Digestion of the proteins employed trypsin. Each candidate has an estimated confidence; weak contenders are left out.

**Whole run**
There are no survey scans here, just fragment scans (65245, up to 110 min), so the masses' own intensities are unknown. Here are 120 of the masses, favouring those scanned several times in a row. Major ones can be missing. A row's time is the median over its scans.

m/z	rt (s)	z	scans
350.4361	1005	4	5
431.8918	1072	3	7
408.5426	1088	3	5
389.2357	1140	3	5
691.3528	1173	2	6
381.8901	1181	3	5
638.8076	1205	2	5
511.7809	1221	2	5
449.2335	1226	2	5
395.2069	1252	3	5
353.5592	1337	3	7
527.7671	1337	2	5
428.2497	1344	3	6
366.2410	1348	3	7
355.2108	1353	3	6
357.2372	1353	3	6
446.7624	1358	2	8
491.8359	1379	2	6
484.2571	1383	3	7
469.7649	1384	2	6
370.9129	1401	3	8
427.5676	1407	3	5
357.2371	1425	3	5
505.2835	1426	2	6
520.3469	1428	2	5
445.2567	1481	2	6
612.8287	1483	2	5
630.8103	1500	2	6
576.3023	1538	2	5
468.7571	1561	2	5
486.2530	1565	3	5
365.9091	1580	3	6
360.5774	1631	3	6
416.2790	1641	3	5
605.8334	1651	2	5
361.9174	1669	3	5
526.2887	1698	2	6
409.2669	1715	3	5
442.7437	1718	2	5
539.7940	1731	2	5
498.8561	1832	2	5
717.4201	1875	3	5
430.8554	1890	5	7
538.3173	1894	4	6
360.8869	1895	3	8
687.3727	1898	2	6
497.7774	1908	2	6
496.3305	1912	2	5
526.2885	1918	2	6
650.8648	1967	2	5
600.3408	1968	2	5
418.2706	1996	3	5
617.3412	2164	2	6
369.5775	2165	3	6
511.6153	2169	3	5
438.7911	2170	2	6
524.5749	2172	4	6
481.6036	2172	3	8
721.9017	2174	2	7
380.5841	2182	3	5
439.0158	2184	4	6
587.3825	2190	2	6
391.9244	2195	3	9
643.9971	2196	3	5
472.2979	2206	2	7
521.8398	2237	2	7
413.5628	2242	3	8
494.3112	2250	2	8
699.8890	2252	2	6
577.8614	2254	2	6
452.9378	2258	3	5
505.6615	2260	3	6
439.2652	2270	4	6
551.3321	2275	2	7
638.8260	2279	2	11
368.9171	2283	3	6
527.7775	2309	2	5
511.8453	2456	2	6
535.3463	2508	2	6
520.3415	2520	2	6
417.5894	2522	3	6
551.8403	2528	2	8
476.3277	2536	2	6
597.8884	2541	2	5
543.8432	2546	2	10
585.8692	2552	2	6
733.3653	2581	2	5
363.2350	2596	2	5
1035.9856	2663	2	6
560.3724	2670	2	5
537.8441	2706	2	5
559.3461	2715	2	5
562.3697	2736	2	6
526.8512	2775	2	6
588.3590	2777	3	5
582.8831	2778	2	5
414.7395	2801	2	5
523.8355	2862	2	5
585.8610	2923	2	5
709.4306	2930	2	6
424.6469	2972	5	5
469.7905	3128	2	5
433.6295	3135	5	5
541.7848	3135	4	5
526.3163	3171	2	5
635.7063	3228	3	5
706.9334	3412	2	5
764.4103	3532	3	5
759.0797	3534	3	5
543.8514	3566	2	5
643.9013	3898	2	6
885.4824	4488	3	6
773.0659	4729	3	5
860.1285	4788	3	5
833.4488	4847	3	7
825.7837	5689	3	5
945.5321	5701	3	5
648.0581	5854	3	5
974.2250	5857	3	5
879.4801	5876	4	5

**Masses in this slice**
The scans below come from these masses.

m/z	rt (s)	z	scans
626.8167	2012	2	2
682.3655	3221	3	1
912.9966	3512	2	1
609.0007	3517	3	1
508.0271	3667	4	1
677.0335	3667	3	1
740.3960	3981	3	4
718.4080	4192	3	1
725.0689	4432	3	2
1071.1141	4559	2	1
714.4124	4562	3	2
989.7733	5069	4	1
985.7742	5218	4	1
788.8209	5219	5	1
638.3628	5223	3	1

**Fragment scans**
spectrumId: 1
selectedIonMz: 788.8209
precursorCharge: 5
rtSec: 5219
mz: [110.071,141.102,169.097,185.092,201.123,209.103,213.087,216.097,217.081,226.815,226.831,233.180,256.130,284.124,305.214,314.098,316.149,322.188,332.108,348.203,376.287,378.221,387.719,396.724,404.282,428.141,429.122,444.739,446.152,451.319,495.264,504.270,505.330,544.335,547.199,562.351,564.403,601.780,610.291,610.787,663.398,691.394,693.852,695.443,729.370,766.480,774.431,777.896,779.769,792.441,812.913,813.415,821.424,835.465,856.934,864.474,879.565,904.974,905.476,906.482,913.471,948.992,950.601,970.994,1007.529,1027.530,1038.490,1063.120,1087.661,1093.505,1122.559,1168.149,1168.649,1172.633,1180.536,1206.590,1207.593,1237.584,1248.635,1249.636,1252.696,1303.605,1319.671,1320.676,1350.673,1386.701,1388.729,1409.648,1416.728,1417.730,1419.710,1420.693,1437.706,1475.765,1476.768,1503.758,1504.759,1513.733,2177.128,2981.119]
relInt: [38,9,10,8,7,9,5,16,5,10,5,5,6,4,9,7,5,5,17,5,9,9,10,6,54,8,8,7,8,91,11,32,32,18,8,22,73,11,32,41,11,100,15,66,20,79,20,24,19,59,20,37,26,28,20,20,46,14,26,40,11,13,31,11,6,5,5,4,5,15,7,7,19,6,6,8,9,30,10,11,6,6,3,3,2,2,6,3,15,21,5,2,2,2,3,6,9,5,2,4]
Candidate peptides:
  (tmtpro)-VTGETNTDDLSPAPDAWSRPDIPLHALAMLK(tmtpro) (confidence 99%)
Ions assigned: 110.071 -> immonium H; 141.102 -> internal PA-28; 169.097 -> internal PA; 185.092 -> internal SP; 201.123 -> internal LS; 209.103 -> internal HA; 213.087 -> internal PD; 216.097 -> internal TN; 217.081 -> internal TD; 256.130 -> internal SPA; 284.124 -> internal APD; 305.214 -> cleaved tag; 314.098 -> internal TDD-18; 316.149 -> internal DLS; 322.188 -> internal LHA; 332.108 -> internal TDD; 348.203 -> internal PLH; 376.287 -> a1; 404.282 -> b1; 446.152 -> internal NTDD; 451.319 -> y1; 505.330 -> b2; 544.335 -> y7^2; 562.351 -> b3; 564.403 -> y2; 663.398 -> a4; 691.394 -> b4; 695.443 -> y3; 766.480 -> y4; 774.431 -> b5-18; 792.441 -> b5; 879.565 -> y5; 906.482 -> b6; 950.601 -> y6; 1007.529 -> b7; 1087.661 -> y7; 1122.559 -> b8; 1168.149 -> y18^2; 1168.649 -> y18^2 iso1; 1237.584 -> b9; 1350.673 -> b10; 1437.706 -> b11

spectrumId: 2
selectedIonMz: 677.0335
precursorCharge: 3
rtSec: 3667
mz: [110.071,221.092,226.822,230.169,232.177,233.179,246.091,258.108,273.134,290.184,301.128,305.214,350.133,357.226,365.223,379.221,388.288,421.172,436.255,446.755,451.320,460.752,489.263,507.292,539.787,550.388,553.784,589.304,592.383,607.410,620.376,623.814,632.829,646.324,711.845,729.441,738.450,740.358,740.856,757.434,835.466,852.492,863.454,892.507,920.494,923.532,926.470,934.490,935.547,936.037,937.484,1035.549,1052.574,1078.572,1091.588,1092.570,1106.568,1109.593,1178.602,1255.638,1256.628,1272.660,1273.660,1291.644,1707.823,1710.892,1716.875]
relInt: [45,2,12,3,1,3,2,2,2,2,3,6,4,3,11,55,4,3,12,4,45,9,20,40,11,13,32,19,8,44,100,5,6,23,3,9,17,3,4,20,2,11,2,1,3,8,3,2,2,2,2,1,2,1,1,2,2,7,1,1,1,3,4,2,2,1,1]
Candidate peptides:
  (tmtpro)-MALHYGEANMGVK(tmtpro) (confidence 99%)
Ions assigned: 110.071 -> immonium H; 221.092 -> internal YG; 246.091 -> internal NM; 258.108 -> internal GEA; 273.134 -> internal HY-28; 301.128 -> internal HY; 305.214 -> cleaved tag; 350.133 -> internal YGE; 379.221 -> b4^2; 421.172 -> internal YGEA; 436.255 -> b1; 451.320 -> y1; 460.752 -> b5^2; 489.263 -> b6^2; 507.292 -> b2; 550.388 -> y2; 553.784 -> b7^2; 589.304 -> b8^2; 592.383 -> a3; 607.410 -> y3; 620.376 -> b3; 646.324 -> b9^2; 711.845 -> b10^2; 729.441 -> a4; 738.450 -> y4; 740.358 -> b11^2; 740.856 -> b11^2 iso1; 757.434 -> b4; 835.466 -> y5-17; 852.492 -> y5; 892.507 -> a5; 920.494 -> b5; 923.532 -> y6; 1035.549 -> y7-17; 1052.574 -> y7; 1078.572 -> a7; 1091.588 -> y8-18; 1092.570 -> y8-17; 1106.568 -> b7; 1109.593 -> y8; 1255.638 -> y9-17; 1272.660 -> y9; 1273.660 -> y9 iso1; 1291.644 -> b9

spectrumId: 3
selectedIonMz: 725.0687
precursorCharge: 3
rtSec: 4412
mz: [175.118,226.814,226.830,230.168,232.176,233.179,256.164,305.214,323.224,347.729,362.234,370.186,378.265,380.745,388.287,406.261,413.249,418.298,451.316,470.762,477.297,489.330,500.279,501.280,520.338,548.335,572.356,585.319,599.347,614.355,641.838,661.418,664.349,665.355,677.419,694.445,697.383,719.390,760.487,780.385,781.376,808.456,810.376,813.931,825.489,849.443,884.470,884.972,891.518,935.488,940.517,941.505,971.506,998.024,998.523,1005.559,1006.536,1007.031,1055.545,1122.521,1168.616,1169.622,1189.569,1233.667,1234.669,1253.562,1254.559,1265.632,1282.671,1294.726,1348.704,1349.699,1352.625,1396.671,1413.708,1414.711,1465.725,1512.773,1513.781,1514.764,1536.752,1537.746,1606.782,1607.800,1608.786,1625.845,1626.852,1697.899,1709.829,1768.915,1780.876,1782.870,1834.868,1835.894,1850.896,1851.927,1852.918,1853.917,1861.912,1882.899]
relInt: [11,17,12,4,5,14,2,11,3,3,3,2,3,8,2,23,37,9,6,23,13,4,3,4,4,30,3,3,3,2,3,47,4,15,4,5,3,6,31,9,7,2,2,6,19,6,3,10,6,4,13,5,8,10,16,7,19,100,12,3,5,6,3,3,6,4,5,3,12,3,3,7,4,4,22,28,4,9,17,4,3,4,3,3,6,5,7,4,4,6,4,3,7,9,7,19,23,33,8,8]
Candidate peptides:
  (tmtpro)-TAALVMNIDDMSK(tmtpro)R (confidence 99%)
Ions assigned: 175.118 -> y1; 256.164 -> internal AAL; 305.214 -> cleaved tag; 347.729 -> y3^2; 378.265 -> a1; 406.261 -> b1; 413.249 -> y4^2; 470.762 -> y5^2; 477.297 -> b2; 520.338 -> a3; 548.335 -> b3; 641.838 -> y8^2; 661.418 -> b4; 677.419 -> y3-17; 694.445 -> y3; 719.390 -> p-17^3; 760.487 -> b5; 808.456 -> y4-17; 825.489 -> y4; 884.470 -> y13^2; 891.518 -> b6; 940.517 -> y5; 1005.559 -> b7; 1055.545 -> y6; 1168.616 -> y7; 1169.622 -> y7 iso1; 1233.667 -> b9; 1265.632 -> y8-17; 1282.671 -> y8; 1348.704 -> b10; 1396.671 -> y9-17; 1413.708 -> y9; 1414.711 -> y9 iso1; 1512.773 -> y10; 1625.845 -> y11; 1626.852 -> y11 iso1

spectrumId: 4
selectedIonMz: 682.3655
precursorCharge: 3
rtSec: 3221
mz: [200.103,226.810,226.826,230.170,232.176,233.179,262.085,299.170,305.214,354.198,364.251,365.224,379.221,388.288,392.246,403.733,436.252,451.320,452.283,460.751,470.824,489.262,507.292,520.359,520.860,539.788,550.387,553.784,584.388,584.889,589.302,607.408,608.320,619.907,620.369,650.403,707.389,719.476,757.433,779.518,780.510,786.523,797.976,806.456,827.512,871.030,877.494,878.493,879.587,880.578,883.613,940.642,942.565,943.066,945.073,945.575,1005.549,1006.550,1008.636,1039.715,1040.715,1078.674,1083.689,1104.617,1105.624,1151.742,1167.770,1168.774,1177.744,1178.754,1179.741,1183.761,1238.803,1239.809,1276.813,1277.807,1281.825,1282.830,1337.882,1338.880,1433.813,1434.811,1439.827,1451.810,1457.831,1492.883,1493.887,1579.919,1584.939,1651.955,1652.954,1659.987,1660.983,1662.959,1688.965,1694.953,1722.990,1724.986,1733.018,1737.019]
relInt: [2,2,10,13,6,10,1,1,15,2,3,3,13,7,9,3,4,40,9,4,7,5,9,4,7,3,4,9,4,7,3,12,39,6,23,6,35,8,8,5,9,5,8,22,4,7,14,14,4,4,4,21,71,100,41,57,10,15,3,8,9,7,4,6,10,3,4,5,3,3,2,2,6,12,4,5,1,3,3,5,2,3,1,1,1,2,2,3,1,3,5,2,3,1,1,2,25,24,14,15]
Relative to scan 2, the neutral mass is about 16.00 Da heavier. Shared peaks include scan 2's b4^2, b5^2, b6^2, b7^2, b8^2, y1, y2 and y3.
Candidate peptides:
  (tmtpro)-MALHYGEANM(ox)GVK(tmtpro) (confidence 90%)
Ions assigned: 305.214 -> cleaved tag; 379.221 -> b4^2; 436.252 -> b1; 451.320 -> y1; 460.751 -> b5^2; 489.262 -> b6^2; 507.292 -> b2; 550.387 -> y2; 553.784 -> b7^2; 589.302 -> b8^2; 607.408 -> y3; 620.369 -> b3; 757.433 -> b4
Another precursor seems to contribute: (tmtpro)-STDVVAQVGK(tmtpro)K(tmtpro) (3+), giving 608.320 -> b3; 707.389 -> b4; 806.456 -> b5; 877.494 -> b6; 940.642 -> y3; 1005.549 -> b7; 1039.715 -> y4; 1104.617 -> b8; 1167.770 -> y5; 1238.803 -> y6

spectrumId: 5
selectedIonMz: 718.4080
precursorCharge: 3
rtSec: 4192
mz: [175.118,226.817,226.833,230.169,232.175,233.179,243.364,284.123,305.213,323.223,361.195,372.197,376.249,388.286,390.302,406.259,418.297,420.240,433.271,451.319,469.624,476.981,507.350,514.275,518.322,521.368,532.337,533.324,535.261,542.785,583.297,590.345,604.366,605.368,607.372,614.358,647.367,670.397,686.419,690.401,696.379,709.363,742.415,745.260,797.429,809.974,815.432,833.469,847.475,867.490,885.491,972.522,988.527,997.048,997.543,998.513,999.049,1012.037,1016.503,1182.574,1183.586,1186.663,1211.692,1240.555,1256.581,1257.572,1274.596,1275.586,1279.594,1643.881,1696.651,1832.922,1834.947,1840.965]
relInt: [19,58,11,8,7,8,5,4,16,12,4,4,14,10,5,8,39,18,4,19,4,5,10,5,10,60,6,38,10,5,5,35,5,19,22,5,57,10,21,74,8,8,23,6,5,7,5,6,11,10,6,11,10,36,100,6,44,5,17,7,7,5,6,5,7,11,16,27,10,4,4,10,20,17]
Candidate peptides:
  (tmtpro)-DDK(tmtpro)TLSTNPLVWR (confidence 85%)
Ions assigned: 175.118 -> y1; 305.213 -> cleaved tag; 361.195 -> y2; 420.240 -> b1; 535.261 -> b2; 670.397 -> y5; 742.415 -> b8^2; 809.974 -> y11^2; 847.475 -> b10^2; 867.490 -> y12^2; 885.491 -> y7; 972.522 -> y8; 1186.663 -> y10

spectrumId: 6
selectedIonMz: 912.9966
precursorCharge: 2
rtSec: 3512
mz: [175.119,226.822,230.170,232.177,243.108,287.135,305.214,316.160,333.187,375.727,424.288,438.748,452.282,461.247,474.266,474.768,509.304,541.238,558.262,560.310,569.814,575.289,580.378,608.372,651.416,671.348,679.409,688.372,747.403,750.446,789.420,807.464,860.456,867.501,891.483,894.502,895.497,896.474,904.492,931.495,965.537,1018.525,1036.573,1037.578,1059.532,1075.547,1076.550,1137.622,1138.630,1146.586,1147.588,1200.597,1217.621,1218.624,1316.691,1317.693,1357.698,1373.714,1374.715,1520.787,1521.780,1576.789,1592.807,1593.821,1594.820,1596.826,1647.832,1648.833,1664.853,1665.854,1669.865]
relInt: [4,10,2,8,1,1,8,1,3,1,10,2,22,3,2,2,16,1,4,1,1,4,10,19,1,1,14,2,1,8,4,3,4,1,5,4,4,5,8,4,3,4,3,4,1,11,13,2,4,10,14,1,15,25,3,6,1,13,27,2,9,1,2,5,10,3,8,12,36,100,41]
Candidate peptides:
  (tmtpro)-FGVAAGSAATLNQGTR (confidence 99%)
Ions assigned: 175.119 -> y1; 287.135 -> internal QGT; 305.214 -> cleaved tag; 316.160 -> y3-17; 333.187 -> y3; 424.288 -> a1; 452.282 -> b1; 461.247 -> y4; 509.304 -> b2; 558.262 -> y5-17; 575.289 -> y5; 580.378 -> a3; 608.372 -> b3; 651.416 -> a4; 671.348 -> y6-17; 679.409 -> b4; 688.372 -> y6; 750.446 -> b5; 789.420 -> y7; 807.464 -> b6; 860.456 -> y8; 894.502 -> b7; 904.492 -> p-17^2; 931.495 -> y9; 965.537 -> b8; 1018.525 -> y10; 1036.573 -> b9; 1037.578 -> b9 iso1; 1075.547 -> y11; 1076.550 -> y11 iso1; 1137.622 -> b10; 1146.586 -> y12; 1147.588 -> y12 iso1; 1200.597 -> y13-17; 1217.621 -> y13; 1316.691 -> y14; 1373.714 -> y15

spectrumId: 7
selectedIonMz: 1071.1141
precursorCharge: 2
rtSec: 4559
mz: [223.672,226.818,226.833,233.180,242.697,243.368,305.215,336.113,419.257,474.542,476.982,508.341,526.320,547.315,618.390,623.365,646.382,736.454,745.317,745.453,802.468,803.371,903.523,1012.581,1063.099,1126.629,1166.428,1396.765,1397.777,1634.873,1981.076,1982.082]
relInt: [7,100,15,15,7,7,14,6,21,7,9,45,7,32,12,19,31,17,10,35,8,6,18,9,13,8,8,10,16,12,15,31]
Candidate peptides:
  (tmtpro)-NQVVGTINFQLDGK(tmtpro) (confidence 99%)
Ions assigned: 305.215 -> cleaved tag; 419.257 -> b1; 508.341 -> y2; 547.315 -> b2; 618.390 -> a3; 623.365 -> y3; 646.382 -> b3; 736.454 -> y4; 745.453 -> b4; 802.468 -> b5; 903.523 -> b6; 1396.765 -> y10; 1397.777 -> y10 iso1

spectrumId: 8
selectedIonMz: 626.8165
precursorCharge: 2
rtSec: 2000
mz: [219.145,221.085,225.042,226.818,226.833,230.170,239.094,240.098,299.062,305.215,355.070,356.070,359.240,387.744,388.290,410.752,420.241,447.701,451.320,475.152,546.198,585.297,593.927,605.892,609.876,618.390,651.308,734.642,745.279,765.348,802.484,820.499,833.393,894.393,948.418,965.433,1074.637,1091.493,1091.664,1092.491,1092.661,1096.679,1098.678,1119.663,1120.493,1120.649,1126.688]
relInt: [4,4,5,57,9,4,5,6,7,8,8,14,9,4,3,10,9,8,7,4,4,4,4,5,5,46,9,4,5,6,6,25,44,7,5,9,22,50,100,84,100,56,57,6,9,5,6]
Candidate peptides:
  (tmtpro)-DAC(cam)NEALR (confidence 90%)
Ions assigned: 305.215 -> cleaved tag; 359.240 -> y3; 420.241 -> b1; 585.297 -> y5-17; 651.308 -> b3; 765.348 -> b4; 833.393 -> y7; 894.393 -> b5; 965.433 -> b6

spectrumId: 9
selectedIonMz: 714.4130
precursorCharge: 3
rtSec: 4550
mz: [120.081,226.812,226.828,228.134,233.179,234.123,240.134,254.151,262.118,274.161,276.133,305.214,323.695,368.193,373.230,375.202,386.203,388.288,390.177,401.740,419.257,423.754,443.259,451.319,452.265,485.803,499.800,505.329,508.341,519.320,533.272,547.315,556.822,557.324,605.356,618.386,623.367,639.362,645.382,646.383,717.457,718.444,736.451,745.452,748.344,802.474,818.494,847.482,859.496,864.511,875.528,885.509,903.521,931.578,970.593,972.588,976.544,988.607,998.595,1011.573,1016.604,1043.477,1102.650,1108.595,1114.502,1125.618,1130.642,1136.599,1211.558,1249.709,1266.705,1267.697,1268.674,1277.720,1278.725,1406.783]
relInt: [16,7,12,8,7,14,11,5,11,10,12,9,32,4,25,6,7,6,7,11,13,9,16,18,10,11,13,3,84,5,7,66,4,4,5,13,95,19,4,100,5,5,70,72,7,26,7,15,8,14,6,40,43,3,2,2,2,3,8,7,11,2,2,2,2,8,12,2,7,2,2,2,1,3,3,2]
The same neutral mass as scan 7, at another charge and at about the same time. Shared peaks include scan 7's b2, b3, b4, b5, b6, y2, y3 and y4.
Candidate peptides:
  (tmtpro)-NQVVGTINFQLDGK(tmtpro) (confidence 99%)
Ions assigned: 120.081 -> immonium F; 228.134 -> internal QV; 234.123 -> internal NF-28; 262.118 -> internal NF; 276.133 -> internal FQ; 305.214 -> cleaved tag; 375.202 -> internal INF; 386.203 -> internal GTIN; 390.177 -> internal NFQ; 419.257 -> b1; 423.754 -> y5-18^2; 451.319 -> y1; 508.341 -> y2; 519.320 -> a2; 547.315 -> b2; 605.356 -> y3-18; 618.386 -> a3; 623.367 -> y3; 646.383 -> b3; 717.457 -> a4; 718.444 -> y4-18; 736.451 -> y4; 745.452 -> b4; 802.474 -> b5; 847.482 -> y5-17; 864.511 -> y5; 875.528 -> a6; 885.509 -> b6-18; 903.521 -> b6; 988.607 -> a7; 998.595 -> b7-18; 1011.573 -> y6; 1016.604 -> b7; 1102.650 -> a8; 1108.595 -> y7-17; 1125.618 -> y7; 1130.642 -> b8; 1277.720 -> b9; 1278.725 -> b9 iso1
Another precursor seems to contribute: (tmtpro)-TVLEALPAASHPMDVMR (3+), giving 505.329 -> b2; 748.344 -> y6; 818.494 -> b5; 931.578 -> b6; 1043.477 -> y9; 1211.558 -> y11

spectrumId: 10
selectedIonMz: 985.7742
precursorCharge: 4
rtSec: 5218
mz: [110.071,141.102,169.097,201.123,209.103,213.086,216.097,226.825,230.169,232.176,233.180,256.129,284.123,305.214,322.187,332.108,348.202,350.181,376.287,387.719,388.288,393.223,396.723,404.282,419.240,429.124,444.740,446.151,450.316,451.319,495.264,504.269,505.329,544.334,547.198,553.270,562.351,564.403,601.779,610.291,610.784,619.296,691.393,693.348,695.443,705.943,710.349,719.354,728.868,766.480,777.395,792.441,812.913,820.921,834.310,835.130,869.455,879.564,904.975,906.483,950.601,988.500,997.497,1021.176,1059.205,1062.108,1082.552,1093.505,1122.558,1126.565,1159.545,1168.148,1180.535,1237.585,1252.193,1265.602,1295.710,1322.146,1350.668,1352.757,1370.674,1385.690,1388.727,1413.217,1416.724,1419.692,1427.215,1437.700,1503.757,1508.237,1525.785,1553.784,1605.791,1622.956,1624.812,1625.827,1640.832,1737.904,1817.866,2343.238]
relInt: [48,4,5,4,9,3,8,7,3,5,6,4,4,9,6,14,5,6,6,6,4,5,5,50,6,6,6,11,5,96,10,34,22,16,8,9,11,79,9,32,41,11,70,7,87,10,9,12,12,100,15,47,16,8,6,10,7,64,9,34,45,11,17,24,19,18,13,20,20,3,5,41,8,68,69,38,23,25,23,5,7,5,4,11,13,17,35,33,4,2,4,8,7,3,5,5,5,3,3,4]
The same neutral mass as scan 1, in a different charge state and at about the same time. Shared peaks include scan 1's y1, y2, y3, y4, y5, y6, y7^2 and y18^2.
Candidate peptides:
  (tmtpro)-VTGETNTDDLSPAPDAWSRPDIPLHALAMLK(tmtpro) (confidence 99%)
Ions assigned: 110.071 -> immonium H; 141.102 -> internal PA-28; 169.097 -> internal PA; 201.123 -> internal LS; 209.103 -> internal HA; 213.086 -> internal PD; 216.097 -> internal TN; 256.129 -> internal SPA; 284.123 -> internal APD; 305.214 -> cleaved tag; 322.187 -> internal LHA; 332.108 -> internal TDD; 348.202 -> internal PLH; 376.287 -> a1; 393.223 -> internal HALA; 404.282 -> b1; 419.240 -> internal PLHA; 446.151 -> internal NTDD; 451.319 -> y1; 505.329 -> b2; 544.334 -> y7^2; 562.351 -> b3; 564.403 -> y2; 691.393 -> b4; 695.443 -> y3; 705.943 -> y10^2; 766.480 -> y4; 792.441 -> b5; 835.130 -> y20^3; 879.564 -> y5; 906.483 -> b6; 950.601 -> y6; 997.497 -> b25^3; 1021.176 -> b26^3; 1062.108 -> y16^2; 1082.552 -> b28^3; 1122.558 -> b8; 1168.148 -> y18^2; 1237.585 -> b9; 1252.193 -> y20^2; 1265.602 -> b21^2; 1295.710 -> y21^2; 1322.146 -> b22^2; 1350.668 -> b10; 1370.674 -> b23^2; 1419.692 -> b11-18; 1427.215 -> b24^2; 1437.700 -> b11; 1605.791 -> b13; 1622.956 -> y12; 1817.866 -> b15

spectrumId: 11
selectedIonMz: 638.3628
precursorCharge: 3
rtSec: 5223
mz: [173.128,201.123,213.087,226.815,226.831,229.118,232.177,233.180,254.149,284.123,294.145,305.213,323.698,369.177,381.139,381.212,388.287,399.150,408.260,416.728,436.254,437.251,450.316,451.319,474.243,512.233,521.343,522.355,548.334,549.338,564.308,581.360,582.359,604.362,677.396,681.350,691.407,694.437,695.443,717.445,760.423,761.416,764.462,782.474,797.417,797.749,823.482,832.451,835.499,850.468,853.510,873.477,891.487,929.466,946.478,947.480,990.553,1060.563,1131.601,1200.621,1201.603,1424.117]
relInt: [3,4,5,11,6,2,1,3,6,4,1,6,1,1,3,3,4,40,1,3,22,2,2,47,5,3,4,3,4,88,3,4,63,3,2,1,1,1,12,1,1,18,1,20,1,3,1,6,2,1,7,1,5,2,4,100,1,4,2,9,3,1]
Candidate peptides:
  (tmtpro)-MIPDADLASLMK(tmtpro) (confidence 99%)
Ions assigned: 173.128 -> internal SL-28; 201.123 -> internal SL; 213.087 -> internal PD; 229.118 -> internal DL; 284.123 -> internal PDA; 305.213 -> cleaved tag; 399.150 -> internal PDAD; 408.260 -> a1; 436.254 -> b1; 451.319 -> y1; 512.233 -> internal PDADL; 521.343 -> a2; 549.338 -> b2; 582.359 -> y2; 695.443 -> y3; 761.416 -> b4; 764.462 -> y4-18; 782.474 -> y4; 832.451 -> b5; 835.499 -> y5-18; 853.510 -> y5; 929.466 -> b6-18; 947.480 -> b6; 1060.563 -> b7; 1131.601 -> b8; 1200.621 -> b9-18

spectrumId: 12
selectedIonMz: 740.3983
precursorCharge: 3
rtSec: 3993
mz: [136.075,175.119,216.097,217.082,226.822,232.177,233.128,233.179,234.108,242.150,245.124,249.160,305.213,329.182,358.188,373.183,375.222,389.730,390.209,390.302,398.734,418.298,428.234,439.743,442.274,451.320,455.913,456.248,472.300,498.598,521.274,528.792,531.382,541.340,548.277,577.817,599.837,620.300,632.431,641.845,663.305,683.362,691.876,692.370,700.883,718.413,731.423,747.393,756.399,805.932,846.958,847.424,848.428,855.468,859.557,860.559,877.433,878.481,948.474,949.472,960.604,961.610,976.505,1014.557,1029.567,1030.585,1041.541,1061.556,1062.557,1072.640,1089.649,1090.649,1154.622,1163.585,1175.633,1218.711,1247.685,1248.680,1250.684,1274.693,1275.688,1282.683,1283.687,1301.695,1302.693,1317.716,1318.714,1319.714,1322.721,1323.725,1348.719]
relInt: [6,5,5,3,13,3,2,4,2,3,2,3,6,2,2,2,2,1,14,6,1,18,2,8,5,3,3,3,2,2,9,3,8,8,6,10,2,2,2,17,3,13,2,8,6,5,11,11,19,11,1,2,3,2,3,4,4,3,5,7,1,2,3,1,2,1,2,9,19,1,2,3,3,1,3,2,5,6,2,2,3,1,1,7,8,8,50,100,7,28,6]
Candidate peptides:
  (tmtpro)-HGLHEYLQTQVVYLQS (confidence 99%)
Ions assigned: 136.075 -> immonium Y; 216.097 -> y2-18; 217.082 -> y2-17; 234.108 -> y2; 305.213 -> cleaved tag; 329.182 -> y3-18; 375.222 -> b4^2; 439.743 -> b5^2; 442.274 -> b1; 521.274 -> b6^2; 577.817 -> b7^2; 641.845 -> b8^2; 683.362 -> b9-18^2; 692.370 -> b9^2; 731.423 -> b4-18; 747.393 -> b10-18^2; 756.399 -> b10^2; 805.932 -> b11^2; 846.958 -> b12-17^2; 855.468 -> b12^2; 878.481 -> b5; 1041.541 -> b6; 1154.622 -> b7; 1282.683 -> b8; 1283.687 -> b8 iso1
Another precursor seems to contribute: (tmtpro)-IITNLTEGASR (2+), giving 175.119 -> y1; 390.209 -> y4; 531.382 -> b2; 620.300 -> y6; 632.431 -> b3; 847.424 -> y8; 859.557 -> b5; 948.474 -> y9; 960.604 -> b6; 1061.556 -> y10; 1089.649 -> b7

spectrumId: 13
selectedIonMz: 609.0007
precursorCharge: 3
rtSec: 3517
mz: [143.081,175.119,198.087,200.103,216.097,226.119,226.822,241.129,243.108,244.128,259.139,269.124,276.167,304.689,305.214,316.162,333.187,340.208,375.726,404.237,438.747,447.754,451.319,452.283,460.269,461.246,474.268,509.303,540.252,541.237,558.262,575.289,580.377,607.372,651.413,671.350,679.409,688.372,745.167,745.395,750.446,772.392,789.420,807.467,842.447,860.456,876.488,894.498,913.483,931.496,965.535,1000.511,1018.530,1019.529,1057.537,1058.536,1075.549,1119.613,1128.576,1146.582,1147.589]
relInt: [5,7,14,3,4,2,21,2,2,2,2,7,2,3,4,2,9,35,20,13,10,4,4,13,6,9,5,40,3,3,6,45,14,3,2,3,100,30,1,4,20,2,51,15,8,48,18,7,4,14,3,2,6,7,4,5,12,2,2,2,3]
The same neutral mass as scan 6, in a different charge state and at about the same time. Shared peaks include that scan's y5, y6, y7, y8, y9, y10, y11 and y12.
Candidate peptides:
  (tmtpro)-FGVAAGSAATLNQGTR (confidence 99%)
Ions assigned: 143.081 -> internal AA; 175.119 -> y1; 198.087 -> internal AGS-18; 200.103 -> internal AAG; 216.097 -> internal AGS; 226.119 -> internal AAT-18; 243.108 -> internal NQ; 244.128 -> internal AAT; 259.139 -> y2-17; 276.167 -> y2; 305.214 -> cleaved tag; 316.162 -> y3-17; 333.187 -> y3; 452.283 -> b1; 461.246 -> y4; 509.303 -> b2; 558.262 -> y5-17; 575.289 -> y5; 580.377 -> a3; 651.413 -> a4; 671.350 -> y6-17; 679.409 -> b4; 688.372 -> y6; 750.446 -> b5; 772.392 -> y7-17; 789.420 -> y7; 807.467 -> b6; 842.447 -> y8-18; 860.456 -> y8; 876.488 -> b7-18; 894.498 -> b7; 913.483 -> y9-18; 931.496 -> y9; 965.535 -> b8; 1000.511 -> y10-18; 1018.530 -> y10; 1019.529 -> y10 iso1; 1057.537 -> y11-18; 1058.536 -> y11-18 iso1; 1075.549 -> y11; 1119.613 -> b10-18; 1128.576 -> y12-18; 1146.582 -> y12

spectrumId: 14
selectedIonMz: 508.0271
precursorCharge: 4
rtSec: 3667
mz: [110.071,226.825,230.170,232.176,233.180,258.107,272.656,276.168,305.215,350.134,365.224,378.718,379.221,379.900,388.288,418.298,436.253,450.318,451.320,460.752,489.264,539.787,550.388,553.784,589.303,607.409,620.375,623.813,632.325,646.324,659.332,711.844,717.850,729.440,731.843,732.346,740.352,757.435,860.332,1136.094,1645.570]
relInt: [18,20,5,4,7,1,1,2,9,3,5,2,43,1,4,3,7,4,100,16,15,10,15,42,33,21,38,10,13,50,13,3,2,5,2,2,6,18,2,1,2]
Same neutral mass as scan 2, in a different charge state and at about the same time. Shared peaks include that scan's b7^2, b8^2, b9^2, b10^2, b11^2, y1, y2 and y3.
Candidate peptides:
  (tmtpro)-MALHYGEANMGVK(tmtpro) (confidence 99%)
Ions assigned: 110.071 -> immonium H; 258.107 -> internal GEA; 305.215 -> cleaved tag; 350.134 -> internal YGE; 379.221 -> b4^2; 436.253 -> b1; 451.320 -> y1; 460.752 -> b5^2; 489.264 -> b6^2; 550.388 -> y2; 553.784 -> b7^2; 589.303 -> b8^2; 607.409 -> y3; 620.375 -> b3; 646.324 -> b9^2; 711.844 -> b10^2; 729.440 -> a4; 731.843 -> b11-17^2; 732.346 -> b11-17^2 iso1; 740.352 -> b11^2; 757.435 -> b4

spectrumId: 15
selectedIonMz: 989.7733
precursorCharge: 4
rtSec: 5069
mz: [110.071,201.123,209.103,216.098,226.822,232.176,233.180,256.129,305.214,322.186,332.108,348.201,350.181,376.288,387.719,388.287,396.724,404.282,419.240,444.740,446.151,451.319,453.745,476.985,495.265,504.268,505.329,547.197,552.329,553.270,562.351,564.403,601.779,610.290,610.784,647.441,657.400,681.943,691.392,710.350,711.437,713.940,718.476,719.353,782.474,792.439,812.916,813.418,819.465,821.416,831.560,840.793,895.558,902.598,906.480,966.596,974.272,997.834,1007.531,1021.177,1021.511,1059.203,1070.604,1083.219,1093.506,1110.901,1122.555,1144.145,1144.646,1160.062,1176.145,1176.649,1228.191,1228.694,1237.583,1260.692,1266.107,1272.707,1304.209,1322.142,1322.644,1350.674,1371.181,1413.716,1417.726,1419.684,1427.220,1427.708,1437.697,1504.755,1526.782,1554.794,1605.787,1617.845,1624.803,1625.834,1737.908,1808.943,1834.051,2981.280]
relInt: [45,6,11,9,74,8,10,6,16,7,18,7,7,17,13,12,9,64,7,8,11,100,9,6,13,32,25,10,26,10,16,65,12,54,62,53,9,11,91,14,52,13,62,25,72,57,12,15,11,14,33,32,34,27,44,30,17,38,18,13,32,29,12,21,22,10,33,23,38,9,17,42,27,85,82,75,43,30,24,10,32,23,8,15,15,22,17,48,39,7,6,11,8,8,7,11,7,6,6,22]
Relative to scan 1, the neutral mass is about 16.00 Da heavier. Recurring here: that scan's b6, b7, b8, b9, b10, b11, y1 and y2. Moved by the same mass, divided by the ion's charge: scan 1's y3 to 711.437, y4 to 782.474, y5 to 895.558, y6 to 966.596, y7^2 to 552.329.
Candidate peptides:
  (tmtpro)-VTGETNTDDLSPAPDAWSRPDIPLHALAM(ox)LK(tmtpro) (confidence 99%)
Ions assigned: 110.071 -> immonium H; 201.123 -> internal LS; 209.103 -> internal HA; 216.098 -> internal TN; 256.129 -> internal SPA; 305.214 -> cleaved tag; 322.186 -> internal LHA; 332.108 -> internal TDD; 348.201 -> internal PLH; 376.288 -> a1; 404.282 -> b1; 419.240 -> internal PLHA; 446.151 -> internal NTDD; 451.319 -> y1; 505.329 -> b2; 552.329 -> y7^2; 562.351 -> b3; 564.403 -> y2; 647.441 -> y3-64; 657.400 -> y9^2; 681.943 -> y10-64^2; 691.392 -> b4; 711.437 -> y3; 713.940 -> y10^2; 718.476 -> y4-64; 782.474 -> y4; 792.439 -> b5; 831.560 -> y5-64; 895.558 -> y5; 902.598 -> y6-64; 906.480 -> b6; 966.596 -> y6; 1007.531 -> b7; 1021.177 -> b26^3; 1021.511 -> b26^3 iso1; 1122.555 -> b8; 1144.145 -> y18-64^2; 1144.646 -> y18-64^2 iso1; 1176.145 -> y18^2; 1176.649 -> y18^2 iso1; 1237.583 -> b9; 1322.142 -> b22^2; 1350.674 -> b10; 1419.684 -> b11-18; 1427.220 -> b24^2; 1437.697 -> b11; 1605.787 -> b13

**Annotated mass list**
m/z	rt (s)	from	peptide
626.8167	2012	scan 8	(tmtpro)-DAC(cam)NEALR
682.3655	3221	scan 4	(tmtpro)-MALHYGEANM(ox)GVK(tmtpro)
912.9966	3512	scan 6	(tmtpro)-FGVAAGSAATLNQGTR
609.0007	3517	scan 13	(tmtpro)-FGVAAGSAATLNQGTR
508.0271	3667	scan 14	(tmtpro)-MALHYGEANMGVK(tmtpro)
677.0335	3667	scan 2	(tmtpro)-MALHYGEANMGVK(tmtpro)
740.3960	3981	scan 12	(tmtpro)-HGLHEYLQTQVVYLQS
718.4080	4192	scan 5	(tmtpro)-DDK(tmtpro)TLSTNPLVWR
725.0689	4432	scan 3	(tmtpro)-TAALVMNIDDMSK(tmtpro)R
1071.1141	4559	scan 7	(tmtpro)-NQVVGTINFQLDGK(tmtpro)
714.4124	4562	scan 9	(tmtpro)-NQVVGTINFQLDGK(tmtpro)
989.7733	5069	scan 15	(tmtpro)-VTGETNTDDLSPAPDAWSRPDIPLHALAM(ox)LK(tmtpro)
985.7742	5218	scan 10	(tmtpro)-VTGETNTDDLSPAPDAWSRPDIPLHALAMLK(tmtpro)
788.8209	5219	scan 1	(tmtpro)-VTGETNTDDLSPAPDAWSRPDIPLHALAMLK(tmtpro)
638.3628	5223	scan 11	(tmtpro)-MIPDADLASLMK(tmtpro)